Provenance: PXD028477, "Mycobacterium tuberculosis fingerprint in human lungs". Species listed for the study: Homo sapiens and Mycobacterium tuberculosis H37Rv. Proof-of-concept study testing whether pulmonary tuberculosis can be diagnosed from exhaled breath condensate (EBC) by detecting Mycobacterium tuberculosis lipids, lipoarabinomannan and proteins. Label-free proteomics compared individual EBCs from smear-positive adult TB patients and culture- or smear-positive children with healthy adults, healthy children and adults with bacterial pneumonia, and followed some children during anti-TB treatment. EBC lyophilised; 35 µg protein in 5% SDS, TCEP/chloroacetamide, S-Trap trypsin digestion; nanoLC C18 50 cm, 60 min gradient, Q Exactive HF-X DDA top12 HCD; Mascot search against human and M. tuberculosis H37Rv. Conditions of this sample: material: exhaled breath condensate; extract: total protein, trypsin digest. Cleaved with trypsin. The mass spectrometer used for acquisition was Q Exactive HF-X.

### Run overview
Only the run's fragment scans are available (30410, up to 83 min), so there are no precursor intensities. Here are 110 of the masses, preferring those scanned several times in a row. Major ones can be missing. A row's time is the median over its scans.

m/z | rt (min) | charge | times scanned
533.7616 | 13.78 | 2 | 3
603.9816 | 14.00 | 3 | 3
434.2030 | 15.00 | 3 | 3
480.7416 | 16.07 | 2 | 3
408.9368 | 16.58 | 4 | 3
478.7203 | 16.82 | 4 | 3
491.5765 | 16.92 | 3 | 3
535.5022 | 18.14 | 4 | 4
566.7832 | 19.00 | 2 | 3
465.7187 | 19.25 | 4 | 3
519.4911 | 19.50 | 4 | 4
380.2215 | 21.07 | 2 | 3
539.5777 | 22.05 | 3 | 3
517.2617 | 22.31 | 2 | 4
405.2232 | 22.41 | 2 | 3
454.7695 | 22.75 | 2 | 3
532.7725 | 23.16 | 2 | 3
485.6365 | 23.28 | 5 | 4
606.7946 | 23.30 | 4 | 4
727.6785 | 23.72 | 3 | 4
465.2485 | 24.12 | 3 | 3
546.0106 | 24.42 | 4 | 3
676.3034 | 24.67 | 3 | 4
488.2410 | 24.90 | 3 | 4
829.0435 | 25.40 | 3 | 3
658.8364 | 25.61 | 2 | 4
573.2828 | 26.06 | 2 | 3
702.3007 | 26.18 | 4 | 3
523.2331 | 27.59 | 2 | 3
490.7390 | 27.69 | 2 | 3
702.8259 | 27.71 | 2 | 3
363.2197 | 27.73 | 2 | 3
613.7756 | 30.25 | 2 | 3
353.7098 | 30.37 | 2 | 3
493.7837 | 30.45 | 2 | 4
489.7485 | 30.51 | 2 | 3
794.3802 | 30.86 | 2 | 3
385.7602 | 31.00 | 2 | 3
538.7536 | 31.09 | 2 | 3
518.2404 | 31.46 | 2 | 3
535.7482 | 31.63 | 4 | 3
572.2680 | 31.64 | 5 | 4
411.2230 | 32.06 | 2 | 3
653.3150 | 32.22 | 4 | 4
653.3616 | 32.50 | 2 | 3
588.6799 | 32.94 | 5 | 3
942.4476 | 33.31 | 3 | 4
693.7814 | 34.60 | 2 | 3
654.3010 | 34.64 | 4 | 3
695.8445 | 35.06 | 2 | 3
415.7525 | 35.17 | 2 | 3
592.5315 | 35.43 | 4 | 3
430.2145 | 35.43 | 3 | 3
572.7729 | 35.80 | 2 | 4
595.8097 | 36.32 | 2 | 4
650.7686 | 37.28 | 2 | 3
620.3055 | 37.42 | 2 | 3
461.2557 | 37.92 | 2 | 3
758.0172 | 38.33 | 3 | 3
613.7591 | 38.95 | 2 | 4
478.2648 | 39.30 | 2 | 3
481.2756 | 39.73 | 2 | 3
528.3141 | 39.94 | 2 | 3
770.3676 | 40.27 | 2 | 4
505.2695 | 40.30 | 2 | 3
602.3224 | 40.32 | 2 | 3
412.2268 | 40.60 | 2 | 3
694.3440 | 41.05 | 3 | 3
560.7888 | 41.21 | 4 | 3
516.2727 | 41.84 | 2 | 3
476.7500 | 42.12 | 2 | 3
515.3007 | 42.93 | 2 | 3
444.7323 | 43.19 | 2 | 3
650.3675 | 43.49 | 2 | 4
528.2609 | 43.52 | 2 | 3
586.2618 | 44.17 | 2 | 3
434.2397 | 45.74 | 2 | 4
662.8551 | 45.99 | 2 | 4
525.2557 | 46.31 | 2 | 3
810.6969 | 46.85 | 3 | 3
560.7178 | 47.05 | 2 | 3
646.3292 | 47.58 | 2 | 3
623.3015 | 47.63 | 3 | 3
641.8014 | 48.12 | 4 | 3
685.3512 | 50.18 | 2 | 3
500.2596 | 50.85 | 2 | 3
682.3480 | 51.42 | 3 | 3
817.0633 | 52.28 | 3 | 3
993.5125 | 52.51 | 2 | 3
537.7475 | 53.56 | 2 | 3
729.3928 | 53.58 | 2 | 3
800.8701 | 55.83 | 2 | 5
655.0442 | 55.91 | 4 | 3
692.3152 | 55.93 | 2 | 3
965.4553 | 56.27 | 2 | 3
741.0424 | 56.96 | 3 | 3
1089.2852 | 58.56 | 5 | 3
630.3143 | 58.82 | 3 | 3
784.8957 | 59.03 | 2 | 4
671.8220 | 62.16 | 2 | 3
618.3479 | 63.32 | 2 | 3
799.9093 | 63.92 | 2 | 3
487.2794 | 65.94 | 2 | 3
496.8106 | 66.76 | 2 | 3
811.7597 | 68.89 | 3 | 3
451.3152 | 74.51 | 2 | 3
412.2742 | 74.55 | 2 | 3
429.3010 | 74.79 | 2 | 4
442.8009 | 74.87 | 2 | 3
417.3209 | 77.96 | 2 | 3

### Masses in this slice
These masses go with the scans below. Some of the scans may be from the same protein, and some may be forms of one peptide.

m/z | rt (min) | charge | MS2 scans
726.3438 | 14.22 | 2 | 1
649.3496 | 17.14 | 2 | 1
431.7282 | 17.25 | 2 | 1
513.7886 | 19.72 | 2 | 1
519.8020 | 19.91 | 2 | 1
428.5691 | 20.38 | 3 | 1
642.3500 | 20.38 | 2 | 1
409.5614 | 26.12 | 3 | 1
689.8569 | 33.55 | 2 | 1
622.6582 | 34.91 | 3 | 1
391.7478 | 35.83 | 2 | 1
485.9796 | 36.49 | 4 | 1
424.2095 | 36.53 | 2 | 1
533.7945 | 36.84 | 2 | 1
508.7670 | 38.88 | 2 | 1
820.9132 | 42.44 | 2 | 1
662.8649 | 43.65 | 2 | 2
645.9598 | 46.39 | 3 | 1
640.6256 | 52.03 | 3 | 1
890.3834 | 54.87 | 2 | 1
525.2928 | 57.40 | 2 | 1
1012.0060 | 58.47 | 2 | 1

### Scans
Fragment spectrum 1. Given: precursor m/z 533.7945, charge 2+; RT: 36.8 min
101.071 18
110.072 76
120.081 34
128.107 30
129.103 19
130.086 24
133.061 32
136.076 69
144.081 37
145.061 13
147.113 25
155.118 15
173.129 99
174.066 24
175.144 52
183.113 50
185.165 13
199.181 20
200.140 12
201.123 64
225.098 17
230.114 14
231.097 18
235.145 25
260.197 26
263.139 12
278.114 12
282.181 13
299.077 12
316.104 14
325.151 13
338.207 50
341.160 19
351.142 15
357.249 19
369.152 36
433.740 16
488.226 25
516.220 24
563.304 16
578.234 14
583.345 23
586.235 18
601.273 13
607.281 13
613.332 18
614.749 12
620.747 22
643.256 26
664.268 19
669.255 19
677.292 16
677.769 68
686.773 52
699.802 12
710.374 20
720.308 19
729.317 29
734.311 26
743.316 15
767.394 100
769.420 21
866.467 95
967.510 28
Assignments: y(1) = 147.113, y(2) = 260.197, y(5) = 563.304, y(6) = 710.374, y(7) = 767.394, y(8) = 866.467, y(9) = 967.510, b(2) = 201.123, y(1)-H2O = 129.103, y(1)-NH3 = 130.086, b(2)-H2O = 183.113, b(3)-H2O = 282.181, a(2) = 173.129, F immonium = 120.081
Sequences that fit:
1) VTVGFTSDIK - high
Protein: Long-chain-fatty-acid--CoA ligase FadD15 (fadD15, O53521)

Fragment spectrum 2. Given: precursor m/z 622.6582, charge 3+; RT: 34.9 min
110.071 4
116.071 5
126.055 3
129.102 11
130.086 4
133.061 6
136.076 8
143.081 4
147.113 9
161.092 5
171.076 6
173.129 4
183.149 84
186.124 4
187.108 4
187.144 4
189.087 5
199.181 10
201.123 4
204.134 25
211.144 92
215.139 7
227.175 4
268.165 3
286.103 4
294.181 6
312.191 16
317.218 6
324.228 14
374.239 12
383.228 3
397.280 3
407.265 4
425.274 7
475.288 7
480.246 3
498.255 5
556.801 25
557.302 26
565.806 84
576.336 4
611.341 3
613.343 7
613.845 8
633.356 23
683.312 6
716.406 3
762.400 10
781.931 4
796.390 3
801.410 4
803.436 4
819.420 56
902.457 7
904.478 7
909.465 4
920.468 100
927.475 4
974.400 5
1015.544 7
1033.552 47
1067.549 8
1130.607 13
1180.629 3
Assignments: y(1) = 147.113, y(7) = 716.406, y(8) = 803.436, y(9) = 904.478, y(10) = 1067.549, y(11) = 1180.629, y(15)^2 = 781.931, b(2) = 189.087, y(1)-H2O = 129.102, y(1)-NH3 = 130.086, b(2)-H2O = 171.076, b(3)-H2O = 286.103, a(2) = 161.092, Y immonium = 136.076
Sequences that fit:
1) STDPATLIYTSGTTGRPK - fairly high
Protein: Long-chain-fatty-acid--CoA ligase FadD15 (fadD15, O53521)

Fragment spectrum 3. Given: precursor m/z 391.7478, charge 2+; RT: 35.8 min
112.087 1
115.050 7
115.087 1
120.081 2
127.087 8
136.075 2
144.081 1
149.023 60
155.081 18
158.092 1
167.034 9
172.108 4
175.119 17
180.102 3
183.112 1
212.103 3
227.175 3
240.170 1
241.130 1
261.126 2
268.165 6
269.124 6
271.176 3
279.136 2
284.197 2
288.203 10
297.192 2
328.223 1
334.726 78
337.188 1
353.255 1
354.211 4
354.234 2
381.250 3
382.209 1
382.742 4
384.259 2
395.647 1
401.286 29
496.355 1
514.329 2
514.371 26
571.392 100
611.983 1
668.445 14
Assignments: y(1) = 175.119, y(2) = 288.203, y(3) = 401.286, y(4) = 514.371, y(5) = 571.392, y(6) = 668.445, y(6)^2 = 334.726, b(2) = 115.050, b(3) = 212.103, b(4) = 269.124, b(5) = 382.209, y(1)-NH3 = 158.092, y(2)-NH3 = 271.176, y(3)-NH3 = 384.259, a(4) = 241.130, a(5) = 354.211, prec-H2O^2 = 382.742, int GP-CO = 127.087, int GP = 155.081, int LL = 227.175, int PGL = 268.165, int GLL = 284.197, int PGLL = 381.250, R-NH3 immonium = 112.087
Sequences that fit:
1) GGPGLLLR - high
Protein: Long-chain-fatty-acid--CoA ligase FadD15 (fadD15, O53521)

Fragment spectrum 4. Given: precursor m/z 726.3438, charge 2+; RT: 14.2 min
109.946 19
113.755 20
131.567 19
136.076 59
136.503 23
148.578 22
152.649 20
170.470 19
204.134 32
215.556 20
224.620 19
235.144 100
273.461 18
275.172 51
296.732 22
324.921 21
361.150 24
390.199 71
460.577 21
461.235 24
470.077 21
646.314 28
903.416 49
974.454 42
Assignments: y(2) = 204.134, y(3) = 275.172, y(4) = 390.199, y(5) = 461.235, y(7) = 646.314, y(9) = 903.416, y(10) = 974.454, a(2) = 235.144, Y immonium = 136.076
Sequences that fit:
1) VYNTAEQNAAN[Deamidated]AGK - high
Protein: Long-chain-fatty-acid--CoA ligase FadD15 (fadD15, O53521)

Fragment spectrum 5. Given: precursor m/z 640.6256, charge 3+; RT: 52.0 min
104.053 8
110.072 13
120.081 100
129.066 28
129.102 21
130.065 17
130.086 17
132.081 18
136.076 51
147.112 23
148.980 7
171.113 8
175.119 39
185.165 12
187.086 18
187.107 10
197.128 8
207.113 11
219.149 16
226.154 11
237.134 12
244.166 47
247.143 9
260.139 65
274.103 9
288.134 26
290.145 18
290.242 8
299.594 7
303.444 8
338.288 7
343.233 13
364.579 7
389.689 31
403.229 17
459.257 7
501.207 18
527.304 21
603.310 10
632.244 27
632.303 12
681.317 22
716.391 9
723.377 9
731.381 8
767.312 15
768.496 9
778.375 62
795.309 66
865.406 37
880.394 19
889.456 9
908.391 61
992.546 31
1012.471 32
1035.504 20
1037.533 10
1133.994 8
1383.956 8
Assignments: y(1) = 175.119, y(3) = 403.229, y(5) = 681.317, y(6) = 778.375, y(6)^2 = 389.689, y(7) = 865.406, y(8) = 1012.471, b(4) = 501.207, b(5) = 632.244, b(6) = 795.309, b(7) = 908.391, a(6) = 767.312, a(7) = 880.394, M immonium = 104.053, F immonium = 120.081, Y immonium = 136.076
Sequences that fit:
1) RNDDMYLFSPYDVER - high
Protein: Ribonucleoside-diphosphate reductase subunit alpha (nrdE, P9WH75)

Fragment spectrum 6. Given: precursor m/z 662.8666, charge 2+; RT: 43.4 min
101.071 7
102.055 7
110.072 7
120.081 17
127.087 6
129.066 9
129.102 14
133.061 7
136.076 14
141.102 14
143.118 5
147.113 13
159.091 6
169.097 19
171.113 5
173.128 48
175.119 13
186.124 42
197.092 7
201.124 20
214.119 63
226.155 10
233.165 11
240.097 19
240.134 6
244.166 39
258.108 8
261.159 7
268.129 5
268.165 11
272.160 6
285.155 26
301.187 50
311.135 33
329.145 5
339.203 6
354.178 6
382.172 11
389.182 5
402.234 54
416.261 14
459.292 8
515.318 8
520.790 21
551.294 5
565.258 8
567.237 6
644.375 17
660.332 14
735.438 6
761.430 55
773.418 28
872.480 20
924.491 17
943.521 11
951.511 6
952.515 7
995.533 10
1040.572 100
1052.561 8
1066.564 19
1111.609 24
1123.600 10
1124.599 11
Assignments: y(1) = 175.119, y(3) = 416.261, y(5) = 660.332, y(6) = 773.418, y(7) = 872.480, y(8) = 943.521, y(9) = 1040.572, y(9)^2 = 520.790, y(10) = 1111.609, b(2) = 214.119, b(3) = 285.155, b(2)-NH3 = 197.092, b(3)-NH3 = 268.129, a(2) = 186.124, int APA = 240.134, int VAP = 268.165, int VAPA = 339.203, Q immonium = 101.071, E immonium = 102.055
Sequences that fit:
1) NVAPAVLEDQLR - high
Protein: Long-chain-fatty-acid--CoA ligase FadD15 (fadD15, O53521)

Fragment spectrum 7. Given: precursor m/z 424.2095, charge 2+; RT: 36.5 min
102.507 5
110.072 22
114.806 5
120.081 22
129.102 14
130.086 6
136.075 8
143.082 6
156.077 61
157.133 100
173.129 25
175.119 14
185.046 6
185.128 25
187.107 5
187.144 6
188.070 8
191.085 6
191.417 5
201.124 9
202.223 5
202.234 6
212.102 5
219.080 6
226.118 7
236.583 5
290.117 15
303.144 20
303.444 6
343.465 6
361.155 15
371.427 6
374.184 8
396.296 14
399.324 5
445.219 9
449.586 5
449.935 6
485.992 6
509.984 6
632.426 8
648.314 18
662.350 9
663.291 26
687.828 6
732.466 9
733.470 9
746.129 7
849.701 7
Assignments: y(1) = 156.077, y(2) = 303.144, y(3) = 374.184, y(4) = 445.219, y(6) = 663.291, b(2) = 185.128, a(2) = 157.133, int AA = 143.082, int IS-CO = 173.129, int SM-CO = 191.085, int IS = 201.124, int SM = 219.080, int SMA = 290.117, int SMAA = 361.155, H immonium = 110.072, F immonium = 120.081
Sequences that fit:
1) AISMAAFH - high
Protein: Long-chain-fatty-acid--CoA ligase FadD15 (fadD15, O53521)

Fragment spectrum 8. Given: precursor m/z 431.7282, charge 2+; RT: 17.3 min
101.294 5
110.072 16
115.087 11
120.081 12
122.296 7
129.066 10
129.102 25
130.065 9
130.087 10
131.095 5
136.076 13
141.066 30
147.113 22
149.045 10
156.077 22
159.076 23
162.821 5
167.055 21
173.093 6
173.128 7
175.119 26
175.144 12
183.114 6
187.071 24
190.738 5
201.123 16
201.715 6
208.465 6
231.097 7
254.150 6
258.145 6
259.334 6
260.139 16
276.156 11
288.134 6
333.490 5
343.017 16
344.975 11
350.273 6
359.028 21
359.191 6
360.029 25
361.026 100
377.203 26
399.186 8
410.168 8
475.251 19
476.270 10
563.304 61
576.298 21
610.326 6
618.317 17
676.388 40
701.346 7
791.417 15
Assignments: y(1) = 147.113, y(2) = 276.156, y(3) = 377.203, y(4) = 476.270, y(5) = 563.304, y(6) = 676.388, y(7) = 791.417, b(2) = 187.071, y(1)-H2O = 129.102, y(1)-NH3 = 130.087, y(2)-H2O = 258.145, y(3)-H2O = 359.191, a(2) = 159.076
Sequences that fit:
1) ADISVTEK - high
Protein: Ribonucleoside-diphosphate reductase subunit alpha (nrdE, P9WH75)

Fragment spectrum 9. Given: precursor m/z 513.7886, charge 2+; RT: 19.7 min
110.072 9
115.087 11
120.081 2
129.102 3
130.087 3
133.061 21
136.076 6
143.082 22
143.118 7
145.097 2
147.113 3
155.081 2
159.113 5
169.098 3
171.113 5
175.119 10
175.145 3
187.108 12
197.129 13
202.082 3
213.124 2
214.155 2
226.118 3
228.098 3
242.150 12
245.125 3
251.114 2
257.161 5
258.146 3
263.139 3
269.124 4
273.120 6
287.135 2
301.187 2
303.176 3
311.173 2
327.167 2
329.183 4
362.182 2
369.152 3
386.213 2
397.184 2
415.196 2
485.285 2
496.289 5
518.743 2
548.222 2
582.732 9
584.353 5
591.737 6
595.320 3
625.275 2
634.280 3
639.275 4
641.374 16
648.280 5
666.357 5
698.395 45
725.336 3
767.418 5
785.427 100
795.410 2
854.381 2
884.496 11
Assignments: y(1) = 175.119, y(3) = 303.176, y(6) = 584.353, y(7) = 641.374, y(8) = 698.395, y(9) = 785.427, y(10) = 884.496, b(2) = 143.082, b(3) = 242.150, b(4) = 329.183, y(5)-NH3 = 496.289, y(9)-H2O = 767.418, b(4)-H2O = 311.173, a(2) = 115.087, a(3) = 214.155, a(4) = 301.187, int AV-CO = 143.118, int VS-CO = 159.113, int AP = 169.098, int AV = 171.113, int VS = 187.108, int SGG = 202.082, int GAP = 226.118, int AVS = 258.146, int SGGA = 273.120
Sequences that fit:
1) AAVSGGAPLGAR - high
Protein: Long-chain-fatty-acid--CoA ligase FadD15 (fadD15, O53521)

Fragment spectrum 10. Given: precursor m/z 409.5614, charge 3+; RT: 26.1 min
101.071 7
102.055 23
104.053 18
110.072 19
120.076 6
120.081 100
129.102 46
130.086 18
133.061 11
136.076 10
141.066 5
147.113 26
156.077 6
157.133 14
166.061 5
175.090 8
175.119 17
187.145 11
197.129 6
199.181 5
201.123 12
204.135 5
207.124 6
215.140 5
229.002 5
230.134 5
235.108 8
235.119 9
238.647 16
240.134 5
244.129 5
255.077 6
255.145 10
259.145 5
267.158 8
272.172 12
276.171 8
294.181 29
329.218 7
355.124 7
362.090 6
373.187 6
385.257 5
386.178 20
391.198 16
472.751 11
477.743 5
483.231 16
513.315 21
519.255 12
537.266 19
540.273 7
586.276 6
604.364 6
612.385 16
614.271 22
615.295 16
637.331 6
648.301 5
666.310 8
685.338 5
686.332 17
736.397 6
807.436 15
Assignments: none
Sequences that fit: no peptide assigned
A peptide near this m/z would explain some peaks: RNDPMVQIPR, charge 3, m/z 409.22; its peaks: y(1) = 175.119, y(2) = 272.172, y(3) = 385.257, b(3) = 386.178, b(4) = 483.231, y(4) = 513.315, y(5) = 612.385, b(5) = 614.271

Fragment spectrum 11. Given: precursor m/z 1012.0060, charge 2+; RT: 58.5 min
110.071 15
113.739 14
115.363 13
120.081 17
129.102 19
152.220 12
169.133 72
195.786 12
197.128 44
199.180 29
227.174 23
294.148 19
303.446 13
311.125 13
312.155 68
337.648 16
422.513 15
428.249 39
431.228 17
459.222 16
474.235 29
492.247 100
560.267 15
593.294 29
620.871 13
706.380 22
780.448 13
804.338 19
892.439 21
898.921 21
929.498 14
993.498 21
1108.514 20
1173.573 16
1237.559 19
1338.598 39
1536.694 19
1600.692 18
Assignments: y(2) = 294.148, y(4) = 492.247, y(5) = 593.294, y(6) = 706.380, y(8) = 892.439, y(9) = 993.498, y(10) = 1108.514, y(11) = 1237.559, y(12) = 1338.598, y(14) = 1600.692, y(16)^2 = 898.921, b(2) = 227.174, y(1)-H2O = 129.102, y(4)-CH4SO = 428.249, y(4)-H2O = 474.235, y(14)-CH4SO = 1536.694, a(2) = 199.180, int PV-CO = 169.133, int PV = 197.128, int PVD = 312.155, int PVDF = 459.222, int PVDFT = 560.267, F immonium = 120.081
Sequences that fit:
1) ILPVDFTEDTGELTPTM[Oxidation]K - high
Protein: Long-chain-fatty-acid--CoA ligase FadD15 (fadD15, O53521)

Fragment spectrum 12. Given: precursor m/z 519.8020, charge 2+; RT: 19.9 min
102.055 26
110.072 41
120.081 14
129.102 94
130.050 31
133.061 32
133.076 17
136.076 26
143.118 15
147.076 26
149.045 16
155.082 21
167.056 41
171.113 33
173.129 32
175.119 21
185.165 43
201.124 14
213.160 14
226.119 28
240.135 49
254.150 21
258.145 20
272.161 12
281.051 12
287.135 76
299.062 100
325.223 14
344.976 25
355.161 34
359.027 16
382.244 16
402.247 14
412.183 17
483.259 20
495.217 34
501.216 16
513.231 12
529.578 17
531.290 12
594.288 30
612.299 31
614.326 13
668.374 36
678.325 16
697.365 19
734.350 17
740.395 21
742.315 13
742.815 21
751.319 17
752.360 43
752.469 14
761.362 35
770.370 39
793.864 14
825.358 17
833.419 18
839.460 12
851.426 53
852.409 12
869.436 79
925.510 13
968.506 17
Assignments: y(1) = 133.061, y(3) = 287.135, y(5) = 483.259, y(7) = 668.374, y(10) = 925.510, b(2) = 171.113, b(3) = 272.161, b(8) = 752.469, b(3)-H2O = 254.150, a(2) = 143.118
Sequences that fit:
1) IGTVGKPVPGN - high
Protein: Long-chain-fatty-acid--CoA ligase FadD15 (fadD15, O53521)

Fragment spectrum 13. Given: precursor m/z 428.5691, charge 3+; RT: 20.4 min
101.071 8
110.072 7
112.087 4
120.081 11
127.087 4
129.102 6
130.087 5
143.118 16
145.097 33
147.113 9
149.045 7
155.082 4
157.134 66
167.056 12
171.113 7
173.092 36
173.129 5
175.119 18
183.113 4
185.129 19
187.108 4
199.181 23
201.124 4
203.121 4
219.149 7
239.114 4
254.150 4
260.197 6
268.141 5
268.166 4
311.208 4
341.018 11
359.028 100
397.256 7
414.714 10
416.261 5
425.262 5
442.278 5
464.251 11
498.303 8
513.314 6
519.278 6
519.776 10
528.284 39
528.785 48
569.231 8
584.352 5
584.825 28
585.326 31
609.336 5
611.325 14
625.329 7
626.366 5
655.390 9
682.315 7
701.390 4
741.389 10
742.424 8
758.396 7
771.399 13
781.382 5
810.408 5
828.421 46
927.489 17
Assignments: y(1) = 147.113, y(2) = 260.197, y(3) = 397.256, y(4) = 498.303, y(5) = 626.366, y(6) = 741.389, y(7) = 828.421, y(7)^2 = 414.714, y(8) = 927.489, y(8)^2 = 464.251, b(2) = 185.129, y(1)-H2O = 129.102, y(1)-NH3 = 130.087, y(5)-NH3 = 609.336, y(7)-H2O = 810.408, b(3)-H2O = 268.166, a(2) = 157.134, Q immonium = 101.071, H immonium = 110.072
Sequences that fit:
1) ALTAVSDQTHIK - high
Protein: Ribonucleoside-diphosphate reductase subunit alpha (nrdE, P9WH75)

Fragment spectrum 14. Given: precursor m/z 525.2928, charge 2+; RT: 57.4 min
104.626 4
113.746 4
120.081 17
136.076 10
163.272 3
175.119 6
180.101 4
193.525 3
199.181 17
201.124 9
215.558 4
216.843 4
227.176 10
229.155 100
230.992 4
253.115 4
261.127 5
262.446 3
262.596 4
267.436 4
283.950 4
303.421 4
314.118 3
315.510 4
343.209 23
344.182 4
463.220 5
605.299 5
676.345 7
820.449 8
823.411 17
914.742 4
Assignments: y(1) = 175.119, y(3) = 343.209, y(5) = 605.299, y(6) = 676.345, y(7) = 823.411, b(2) = 227.176, a(2) = 199.181, F immonium = 120.081
Sequences that fit:
1) ILFAFDPAR - fairly high
Protein: Putative toxin HigB2 (higB2, O53468) (or a close relative)

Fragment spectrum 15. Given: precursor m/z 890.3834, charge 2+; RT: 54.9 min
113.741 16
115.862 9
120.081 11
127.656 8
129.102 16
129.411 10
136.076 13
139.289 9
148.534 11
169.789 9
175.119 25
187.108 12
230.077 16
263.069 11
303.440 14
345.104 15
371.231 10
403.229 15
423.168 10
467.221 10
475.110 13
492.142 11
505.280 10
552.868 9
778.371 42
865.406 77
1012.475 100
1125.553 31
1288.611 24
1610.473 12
Against scan 5, this peptide measures about 140.10 Da lighter. The peaks in common include that scan's y(1), y(3), y(6), y(7) and y(8). Shifted by that mass: that scan's b(5) to 492.142 (b(4) here).
Assignments: y(1) = 175.119, y(3) = 403.229, y(6) = 778.371, y(7) = 865.406, y(8) = 1012.475, y(9) = 1125.553, y(10) = 1288.611, b(2) = 230.077, b(3) = 345.104, b(4) = 492.142, b(4)-NH3 = 475.110, int DM[Oxidation] = 263.069, F immonium = 120.081, Y immonium = 136.076
Sequences that fit:
1) NDDM[Oxidation]YLFSPYDVER - high
Protein: Ribonucleoside-diphosphate reductase subunit alpha (nrdE, P9WH75)

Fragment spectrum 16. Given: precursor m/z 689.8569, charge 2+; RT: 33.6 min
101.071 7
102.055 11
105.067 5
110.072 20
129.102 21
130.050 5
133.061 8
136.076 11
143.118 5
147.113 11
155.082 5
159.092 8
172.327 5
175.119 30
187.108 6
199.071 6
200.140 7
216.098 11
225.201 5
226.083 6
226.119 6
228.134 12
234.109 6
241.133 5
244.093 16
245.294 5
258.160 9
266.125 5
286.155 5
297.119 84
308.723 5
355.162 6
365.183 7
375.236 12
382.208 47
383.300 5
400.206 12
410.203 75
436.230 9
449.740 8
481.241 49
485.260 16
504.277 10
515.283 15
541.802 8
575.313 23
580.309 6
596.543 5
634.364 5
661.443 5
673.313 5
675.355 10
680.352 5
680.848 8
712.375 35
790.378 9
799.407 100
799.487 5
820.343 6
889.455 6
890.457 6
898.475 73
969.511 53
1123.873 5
Assignments: y(1) = 175.119, y(3) = 375.236, y(4) = 504.277, y(5) = 575.313, y(6) = 712.375, y(7) = 799.407, y(7)^2 = 400.206, y(8) = 898.475, y(8)^2 = 449.740, y(9) = 969.511, y(9)^2 = 485.260, y(10)^2 = 541.802, b(3) = 297.119, b(4) = 410.203, b(5) = 481.241, b(6) = 580.309, a(2) = 155.082, a(4) = 382.208, prec-H2O^2 = 680.848, int VS = 187.108, int NL-CO = 200.140, int NL = 228.134, Q immonium = 101.071, E immonium = 102.055, H immonium = 110.072
Sequences that fit:
1) [Gln->pyro-Glu]-QANLAVSHAESIR - high
Protein: Long-chain-fatty-acid--CoA ligase FadD15 (fadD15, O53521)

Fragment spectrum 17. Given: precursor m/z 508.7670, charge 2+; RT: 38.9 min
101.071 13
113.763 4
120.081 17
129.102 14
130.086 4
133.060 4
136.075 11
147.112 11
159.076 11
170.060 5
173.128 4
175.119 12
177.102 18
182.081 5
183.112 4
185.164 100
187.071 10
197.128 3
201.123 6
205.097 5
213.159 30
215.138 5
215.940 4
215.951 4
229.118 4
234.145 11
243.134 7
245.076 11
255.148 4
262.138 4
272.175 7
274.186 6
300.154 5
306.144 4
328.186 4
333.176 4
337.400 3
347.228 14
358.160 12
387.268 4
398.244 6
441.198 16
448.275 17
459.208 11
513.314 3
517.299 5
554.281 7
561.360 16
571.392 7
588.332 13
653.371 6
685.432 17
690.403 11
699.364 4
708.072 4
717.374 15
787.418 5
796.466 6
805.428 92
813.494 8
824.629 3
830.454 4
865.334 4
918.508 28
Assignments: y(1) = 147.112, y(2) = 262.138, y(3) = 333.176, y(5) = 517.299, y(6) = 588.332, y(7) = 717.374, y(8) = 830.454, b(2) = 187.071, b(3) = 300.154, y(1)-H2O = 129.102, y(1)-NH3 = 130.086, y(7)-H2O = 699.364, a(2) = 159.076
Sequences that fit:
1) DALEAALADK - fairly high
Protein: Adenylosuccinate lyase (purB, I6XWA1)
Another precursor seems to contribute: VLDELTLSK, charge 2, m/z 509.29; its peaks: b(2) = 213.159, y(2) = 234.145, b(3) = 328.186, y(3) = 347.228, y(4) = 448.275, y(5) = 561.360, y(6) = 690.403, y(7) = 805.428, y(8) = 918.508

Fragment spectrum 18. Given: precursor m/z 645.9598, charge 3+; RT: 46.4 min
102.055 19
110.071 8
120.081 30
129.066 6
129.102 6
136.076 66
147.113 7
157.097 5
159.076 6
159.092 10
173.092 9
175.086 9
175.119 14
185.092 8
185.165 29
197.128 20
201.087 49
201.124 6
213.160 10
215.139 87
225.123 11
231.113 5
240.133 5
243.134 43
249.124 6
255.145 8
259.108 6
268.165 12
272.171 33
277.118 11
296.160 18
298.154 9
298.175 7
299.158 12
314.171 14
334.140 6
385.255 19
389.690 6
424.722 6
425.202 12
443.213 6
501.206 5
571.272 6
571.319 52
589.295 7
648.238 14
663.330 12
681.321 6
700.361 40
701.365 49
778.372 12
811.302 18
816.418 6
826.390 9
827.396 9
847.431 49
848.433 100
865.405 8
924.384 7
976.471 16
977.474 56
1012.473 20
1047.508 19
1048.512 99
Relative to scan 5, this peptide measures about 16.00 Da heavier. Recurring here: scan 5's b(4), y(1), y(5), y(6), y(6)^2, y(7) and y(8). Shifted by that mass: scan 5's b(5) to 648.238, b(6) to 811.302, b(7) to 924.384.
Assignments: y(1) = 175.119, y(5) = 681.321, y(6) = 778.372, y(6)^2 = 389.690, y(7) = 865.405, y(8) = 1012.473, b(4) = 501.206, b(5) = 648.238, b(6) = 811.302, b(7) = 924.384, E immonium = 102.055, F immonium = 120.081, Y immonium = 136.076
Sequences that fit:
1) RNDDM[Oxidation]YLFSPYDVER - fairly high
Protein: Ribonucleoside-diphosphate reductase subunit alpha (nrdE, P9WH75)
Another precursor seems to contribute: ELAEFEGELPR, charge 2, m/z 645.33; its peaks: b(2) = 243.134, y(2) = 272.171, b(3) = 314.171, y(3) = 385.255, b(4) = 443.213, y(5) = 571.319, y(6) = 700.361, y(7) = 847.431, y(8) = 976.471, y(9) = 1047.508

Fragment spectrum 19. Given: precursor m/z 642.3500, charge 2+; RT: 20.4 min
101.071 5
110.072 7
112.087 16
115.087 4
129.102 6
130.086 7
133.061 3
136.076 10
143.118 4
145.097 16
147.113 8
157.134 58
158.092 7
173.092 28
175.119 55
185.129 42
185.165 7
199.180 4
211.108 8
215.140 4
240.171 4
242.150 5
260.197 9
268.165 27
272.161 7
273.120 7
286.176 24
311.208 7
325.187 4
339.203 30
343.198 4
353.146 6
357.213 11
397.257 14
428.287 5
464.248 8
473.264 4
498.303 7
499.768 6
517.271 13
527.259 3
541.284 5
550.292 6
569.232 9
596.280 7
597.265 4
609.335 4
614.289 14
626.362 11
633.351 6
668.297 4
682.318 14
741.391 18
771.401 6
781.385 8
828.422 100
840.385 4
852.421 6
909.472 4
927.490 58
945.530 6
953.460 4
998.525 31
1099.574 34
Same neutral mass as scan 13, in a different charge state and at about the same time. The peaks in common include that scan's y(2), y(3), y(4), y(5), y(6), y(7), y(8) and y(8)^2.
Assignments: y(1) = 147.113, y(2) = 260.197, y(3) = 397.257, y(4) = 498.303, y(5) = 626.362, y(6) = 741.391, y(7) = 828.422, y(8) = 927.490, y(8)^2 = 464.248, y(9) = 998.525, y(9)^2 = 499.768, y(10) = 1099.574, y(10)^2 = 550.292, b(2) = 185.129, b(3) = 286.176, b(4) = 357.213, y(1)-H2O = 129.102, y(1)-NH3 = 130.086, y(5)-NH3 = 609.335, y(8)-H2O = 909.472, y(10)-H2O^2 = 541.284, b(3)-H2O = 268.165, b(4)-H2O = 339.203, a(2) = 157.134, prec-H2O^2 = 633.351, int TA-CO = 145.097, int TA = 173.092, int LT = 215.140, int TAV = 272.161, Q immonium = 101.071, H immonium = 110.072
Sequences that fit:
1) ALTAVSDQTHIK - high
Protein: Ribonucleoside-diphosphate reductase subunit alpha (nrdE, P9WH75)

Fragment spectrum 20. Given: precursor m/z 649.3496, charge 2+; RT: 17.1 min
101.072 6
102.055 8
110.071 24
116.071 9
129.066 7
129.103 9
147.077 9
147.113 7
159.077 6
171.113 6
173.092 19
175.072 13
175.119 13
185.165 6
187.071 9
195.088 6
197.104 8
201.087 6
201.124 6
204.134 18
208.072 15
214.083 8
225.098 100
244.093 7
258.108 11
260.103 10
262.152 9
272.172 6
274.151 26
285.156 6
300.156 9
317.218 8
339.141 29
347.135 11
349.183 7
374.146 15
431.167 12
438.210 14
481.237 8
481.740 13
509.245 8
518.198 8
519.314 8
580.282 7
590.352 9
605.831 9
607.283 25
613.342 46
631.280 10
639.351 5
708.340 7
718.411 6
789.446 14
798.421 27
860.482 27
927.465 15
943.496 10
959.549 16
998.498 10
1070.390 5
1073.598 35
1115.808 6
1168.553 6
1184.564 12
Assignments: y(1) = 147.113, y(2) = 204.134, y(3) = 317.218, y(5) = 519.314, y(6) = 590.352, y(7) = 718.411, y(8) = 789.446, y(9) = 860.482, y(10) = 959.549, y(11) = 1073.598, y(12)^2 = 605.831, b(2) = 225.098, b(3) = 339.141, b(4) = 438.210, b(5) = 509.245, b(6) = 580.282, b(7) = 708.340, y(1)-H2O = 129.103, a(2) = 197.104, int VA = 171.113, int AT = 173.092, int NVA = 285.156, Q immonium = 101.072, H immonium = 110.071
Sequences that fit:
1) SHNVAAQATTLGK - high
Protein: Adenylosuccinate lyase (purB, I6XWA1)

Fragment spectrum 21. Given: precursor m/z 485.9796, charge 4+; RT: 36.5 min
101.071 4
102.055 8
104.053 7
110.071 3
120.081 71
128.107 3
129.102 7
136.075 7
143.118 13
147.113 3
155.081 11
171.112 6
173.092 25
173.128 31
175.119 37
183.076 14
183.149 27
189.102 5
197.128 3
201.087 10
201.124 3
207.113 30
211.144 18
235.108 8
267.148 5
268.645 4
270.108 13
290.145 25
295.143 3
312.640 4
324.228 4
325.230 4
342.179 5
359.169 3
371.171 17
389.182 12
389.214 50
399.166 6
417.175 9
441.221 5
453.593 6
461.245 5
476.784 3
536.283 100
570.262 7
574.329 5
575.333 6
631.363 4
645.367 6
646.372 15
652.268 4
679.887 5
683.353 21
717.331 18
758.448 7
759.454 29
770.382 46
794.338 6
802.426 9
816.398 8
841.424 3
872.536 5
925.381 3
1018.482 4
Assignments: y(1) = 175.119, y(3) = 441.221, y(4) = 570.262, y(5) = 717.331, y(5)^2 = 359.169, y(6) = 816.398, y(8) = 1018.482, b(2) = 201.124, a(2) = 173.128, E immonium = 102.055, M immonium = 104.053, H immonium = 110.071, F immonium = 120.081
Sequences that fit:
1) TVGEHDNVAAMVFEHER - fairly high
Protein: Long-chain-fatty-acid--CoA ligase FadD15 (fadD15, O53521)

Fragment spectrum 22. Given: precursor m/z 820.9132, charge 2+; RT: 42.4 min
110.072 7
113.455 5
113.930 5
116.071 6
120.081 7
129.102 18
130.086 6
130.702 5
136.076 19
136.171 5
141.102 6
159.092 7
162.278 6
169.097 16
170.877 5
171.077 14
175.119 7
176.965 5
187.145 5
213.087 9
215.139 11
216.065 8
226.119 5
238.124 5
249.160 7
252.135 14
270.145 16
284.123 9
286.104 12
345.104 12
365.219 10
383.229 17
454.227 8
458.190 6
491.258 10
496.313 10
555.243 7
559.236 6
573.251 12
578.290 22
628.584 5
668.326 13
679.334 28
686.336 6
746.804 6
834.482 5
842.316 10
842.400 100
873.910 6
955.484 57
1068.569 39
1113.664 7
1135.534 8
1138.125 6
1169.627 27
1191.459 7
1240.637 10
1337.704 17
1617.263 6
Relative to scan 2, the neutral mass is about 225.14 Da lighter. Moved by the same mass: scan 2's y(7) to 491.258 (y(5) here), y(8) to 578.290 (y(6) here), y(9) to 679.334 (y(7) here), y(10) to 842.400 (y(8) here), y(11) to 955.484 (y(9) here).
Assignments: y(1) = 175.119, y(5) = 491.258, y(6) = 578.290, y(7) = 679.334, y(8) = 842.400, y(9) = 955.484, y(10) = 1068.569, y(13) = 1337.704, b(6) = 573.251, b(7) = 686.336, b(2)-H2O = 171.077, b(3)-H2O = 286.104, b(6)-H2O = 555.243, b(7)-H2O = 668.326, int PA-CO = 141.102, int PA = 169.097, int TL-CO = 187.145, int DP = 213.087, int TL = 215.139, int PAT-H2O = 252.135, int PAT = 270.145, int DPA = 284.123, int PATL = 383.229, int PATLI = 496.313, Y immonium = 136.076
Sequences that fit:
1) STDPATLIYTSGTTGR - high
Protein: Long-chain-fatty-acid--CoA ligase FadD15 (fadD15, O53521)

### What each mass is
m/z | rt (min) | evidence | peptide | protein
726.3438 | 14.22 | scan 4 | VYNTAEQNAAN[Deamidated]AGK | fadD15
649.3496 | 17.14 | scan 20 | SHNVAAQATTLGK | purB
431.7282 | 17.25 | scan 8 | ADISVTEK | nrdE
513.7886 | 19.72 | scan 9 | AAVSGGAPLGAR | fadD15
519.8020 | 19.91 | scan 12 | IGTVGKPVPGN | fadD15
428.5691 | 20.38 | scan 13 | ALTAVSDQTHIK | nrdE
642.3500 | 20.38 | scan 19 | ALTAVSDQTHIK | nrdE
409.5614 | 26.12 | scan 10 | no label | -
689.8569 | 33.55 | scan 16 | [Gln->pyro-Glu]-QANLAVSHAESIR | fadD15
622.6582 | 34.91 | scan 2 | STDPATLIYTSGTTGRPK | fadD15
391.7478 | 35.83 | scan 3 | GGPGLLLR | fadD15
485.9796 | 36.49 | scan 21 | TVGEHDNVAAMVFEHER | fadD15
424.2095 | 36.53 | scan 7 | AISMAAFH | fadD15
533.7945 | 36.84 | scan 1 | VTVGFTSDIK | fadD15
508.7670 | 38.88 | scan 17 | DALEAALADK | purB
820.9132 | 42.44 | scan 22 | STDPATLIYTSGTTGR | fadD15
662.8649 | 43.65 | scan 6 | NVAPAVLEDQLR | fadD15
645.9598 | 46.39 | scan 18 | RNDDM[Oxidation]YLFSPYDVER | nrdE
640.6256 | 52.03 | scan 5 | RNDDMYLFSPYDVER | nrdE
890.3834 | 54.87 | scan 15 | NDDM[Oxidation]YLFSPYDVER | nrdE
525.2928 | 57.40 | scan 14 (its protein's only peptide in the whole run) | ILFAFDPAR | higB2 (or a close relative) (rests on one peptide)
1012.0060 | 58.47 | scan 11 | ILPVDFTEDTGELTPTM[Oxidation]K | fadD15

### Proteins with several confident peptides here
- Scans 1, 2, 3, 4, 6, 7, 9, 11, 12, 16, 21 and 22: 12 peptides of Long-chain-fatty-acid--CoA ligase FadD15 (fadD15, O53521). These scans cover residues 11-27, 180-197, 240-247, 250-259, 283-296, 317-324, 348-359, 394-404, 472-483, 546-558 and 562-579 of its 600 residues.
- Scans 5, 8, 13, 15, 18 and 19: 4 peptides of Ribonucleoside-diphosphate reductase subunit alpha (nrdE, P9WH75). These scans cover residues 313-327, 334-341 and 452-463 of its 725 residues.
- Scans 17 and 20: 2 peptides of Adenylosuccinate lyase (purB, I6XWA1). These scans cover residues 146-158 and 426-435 of its 472 residues.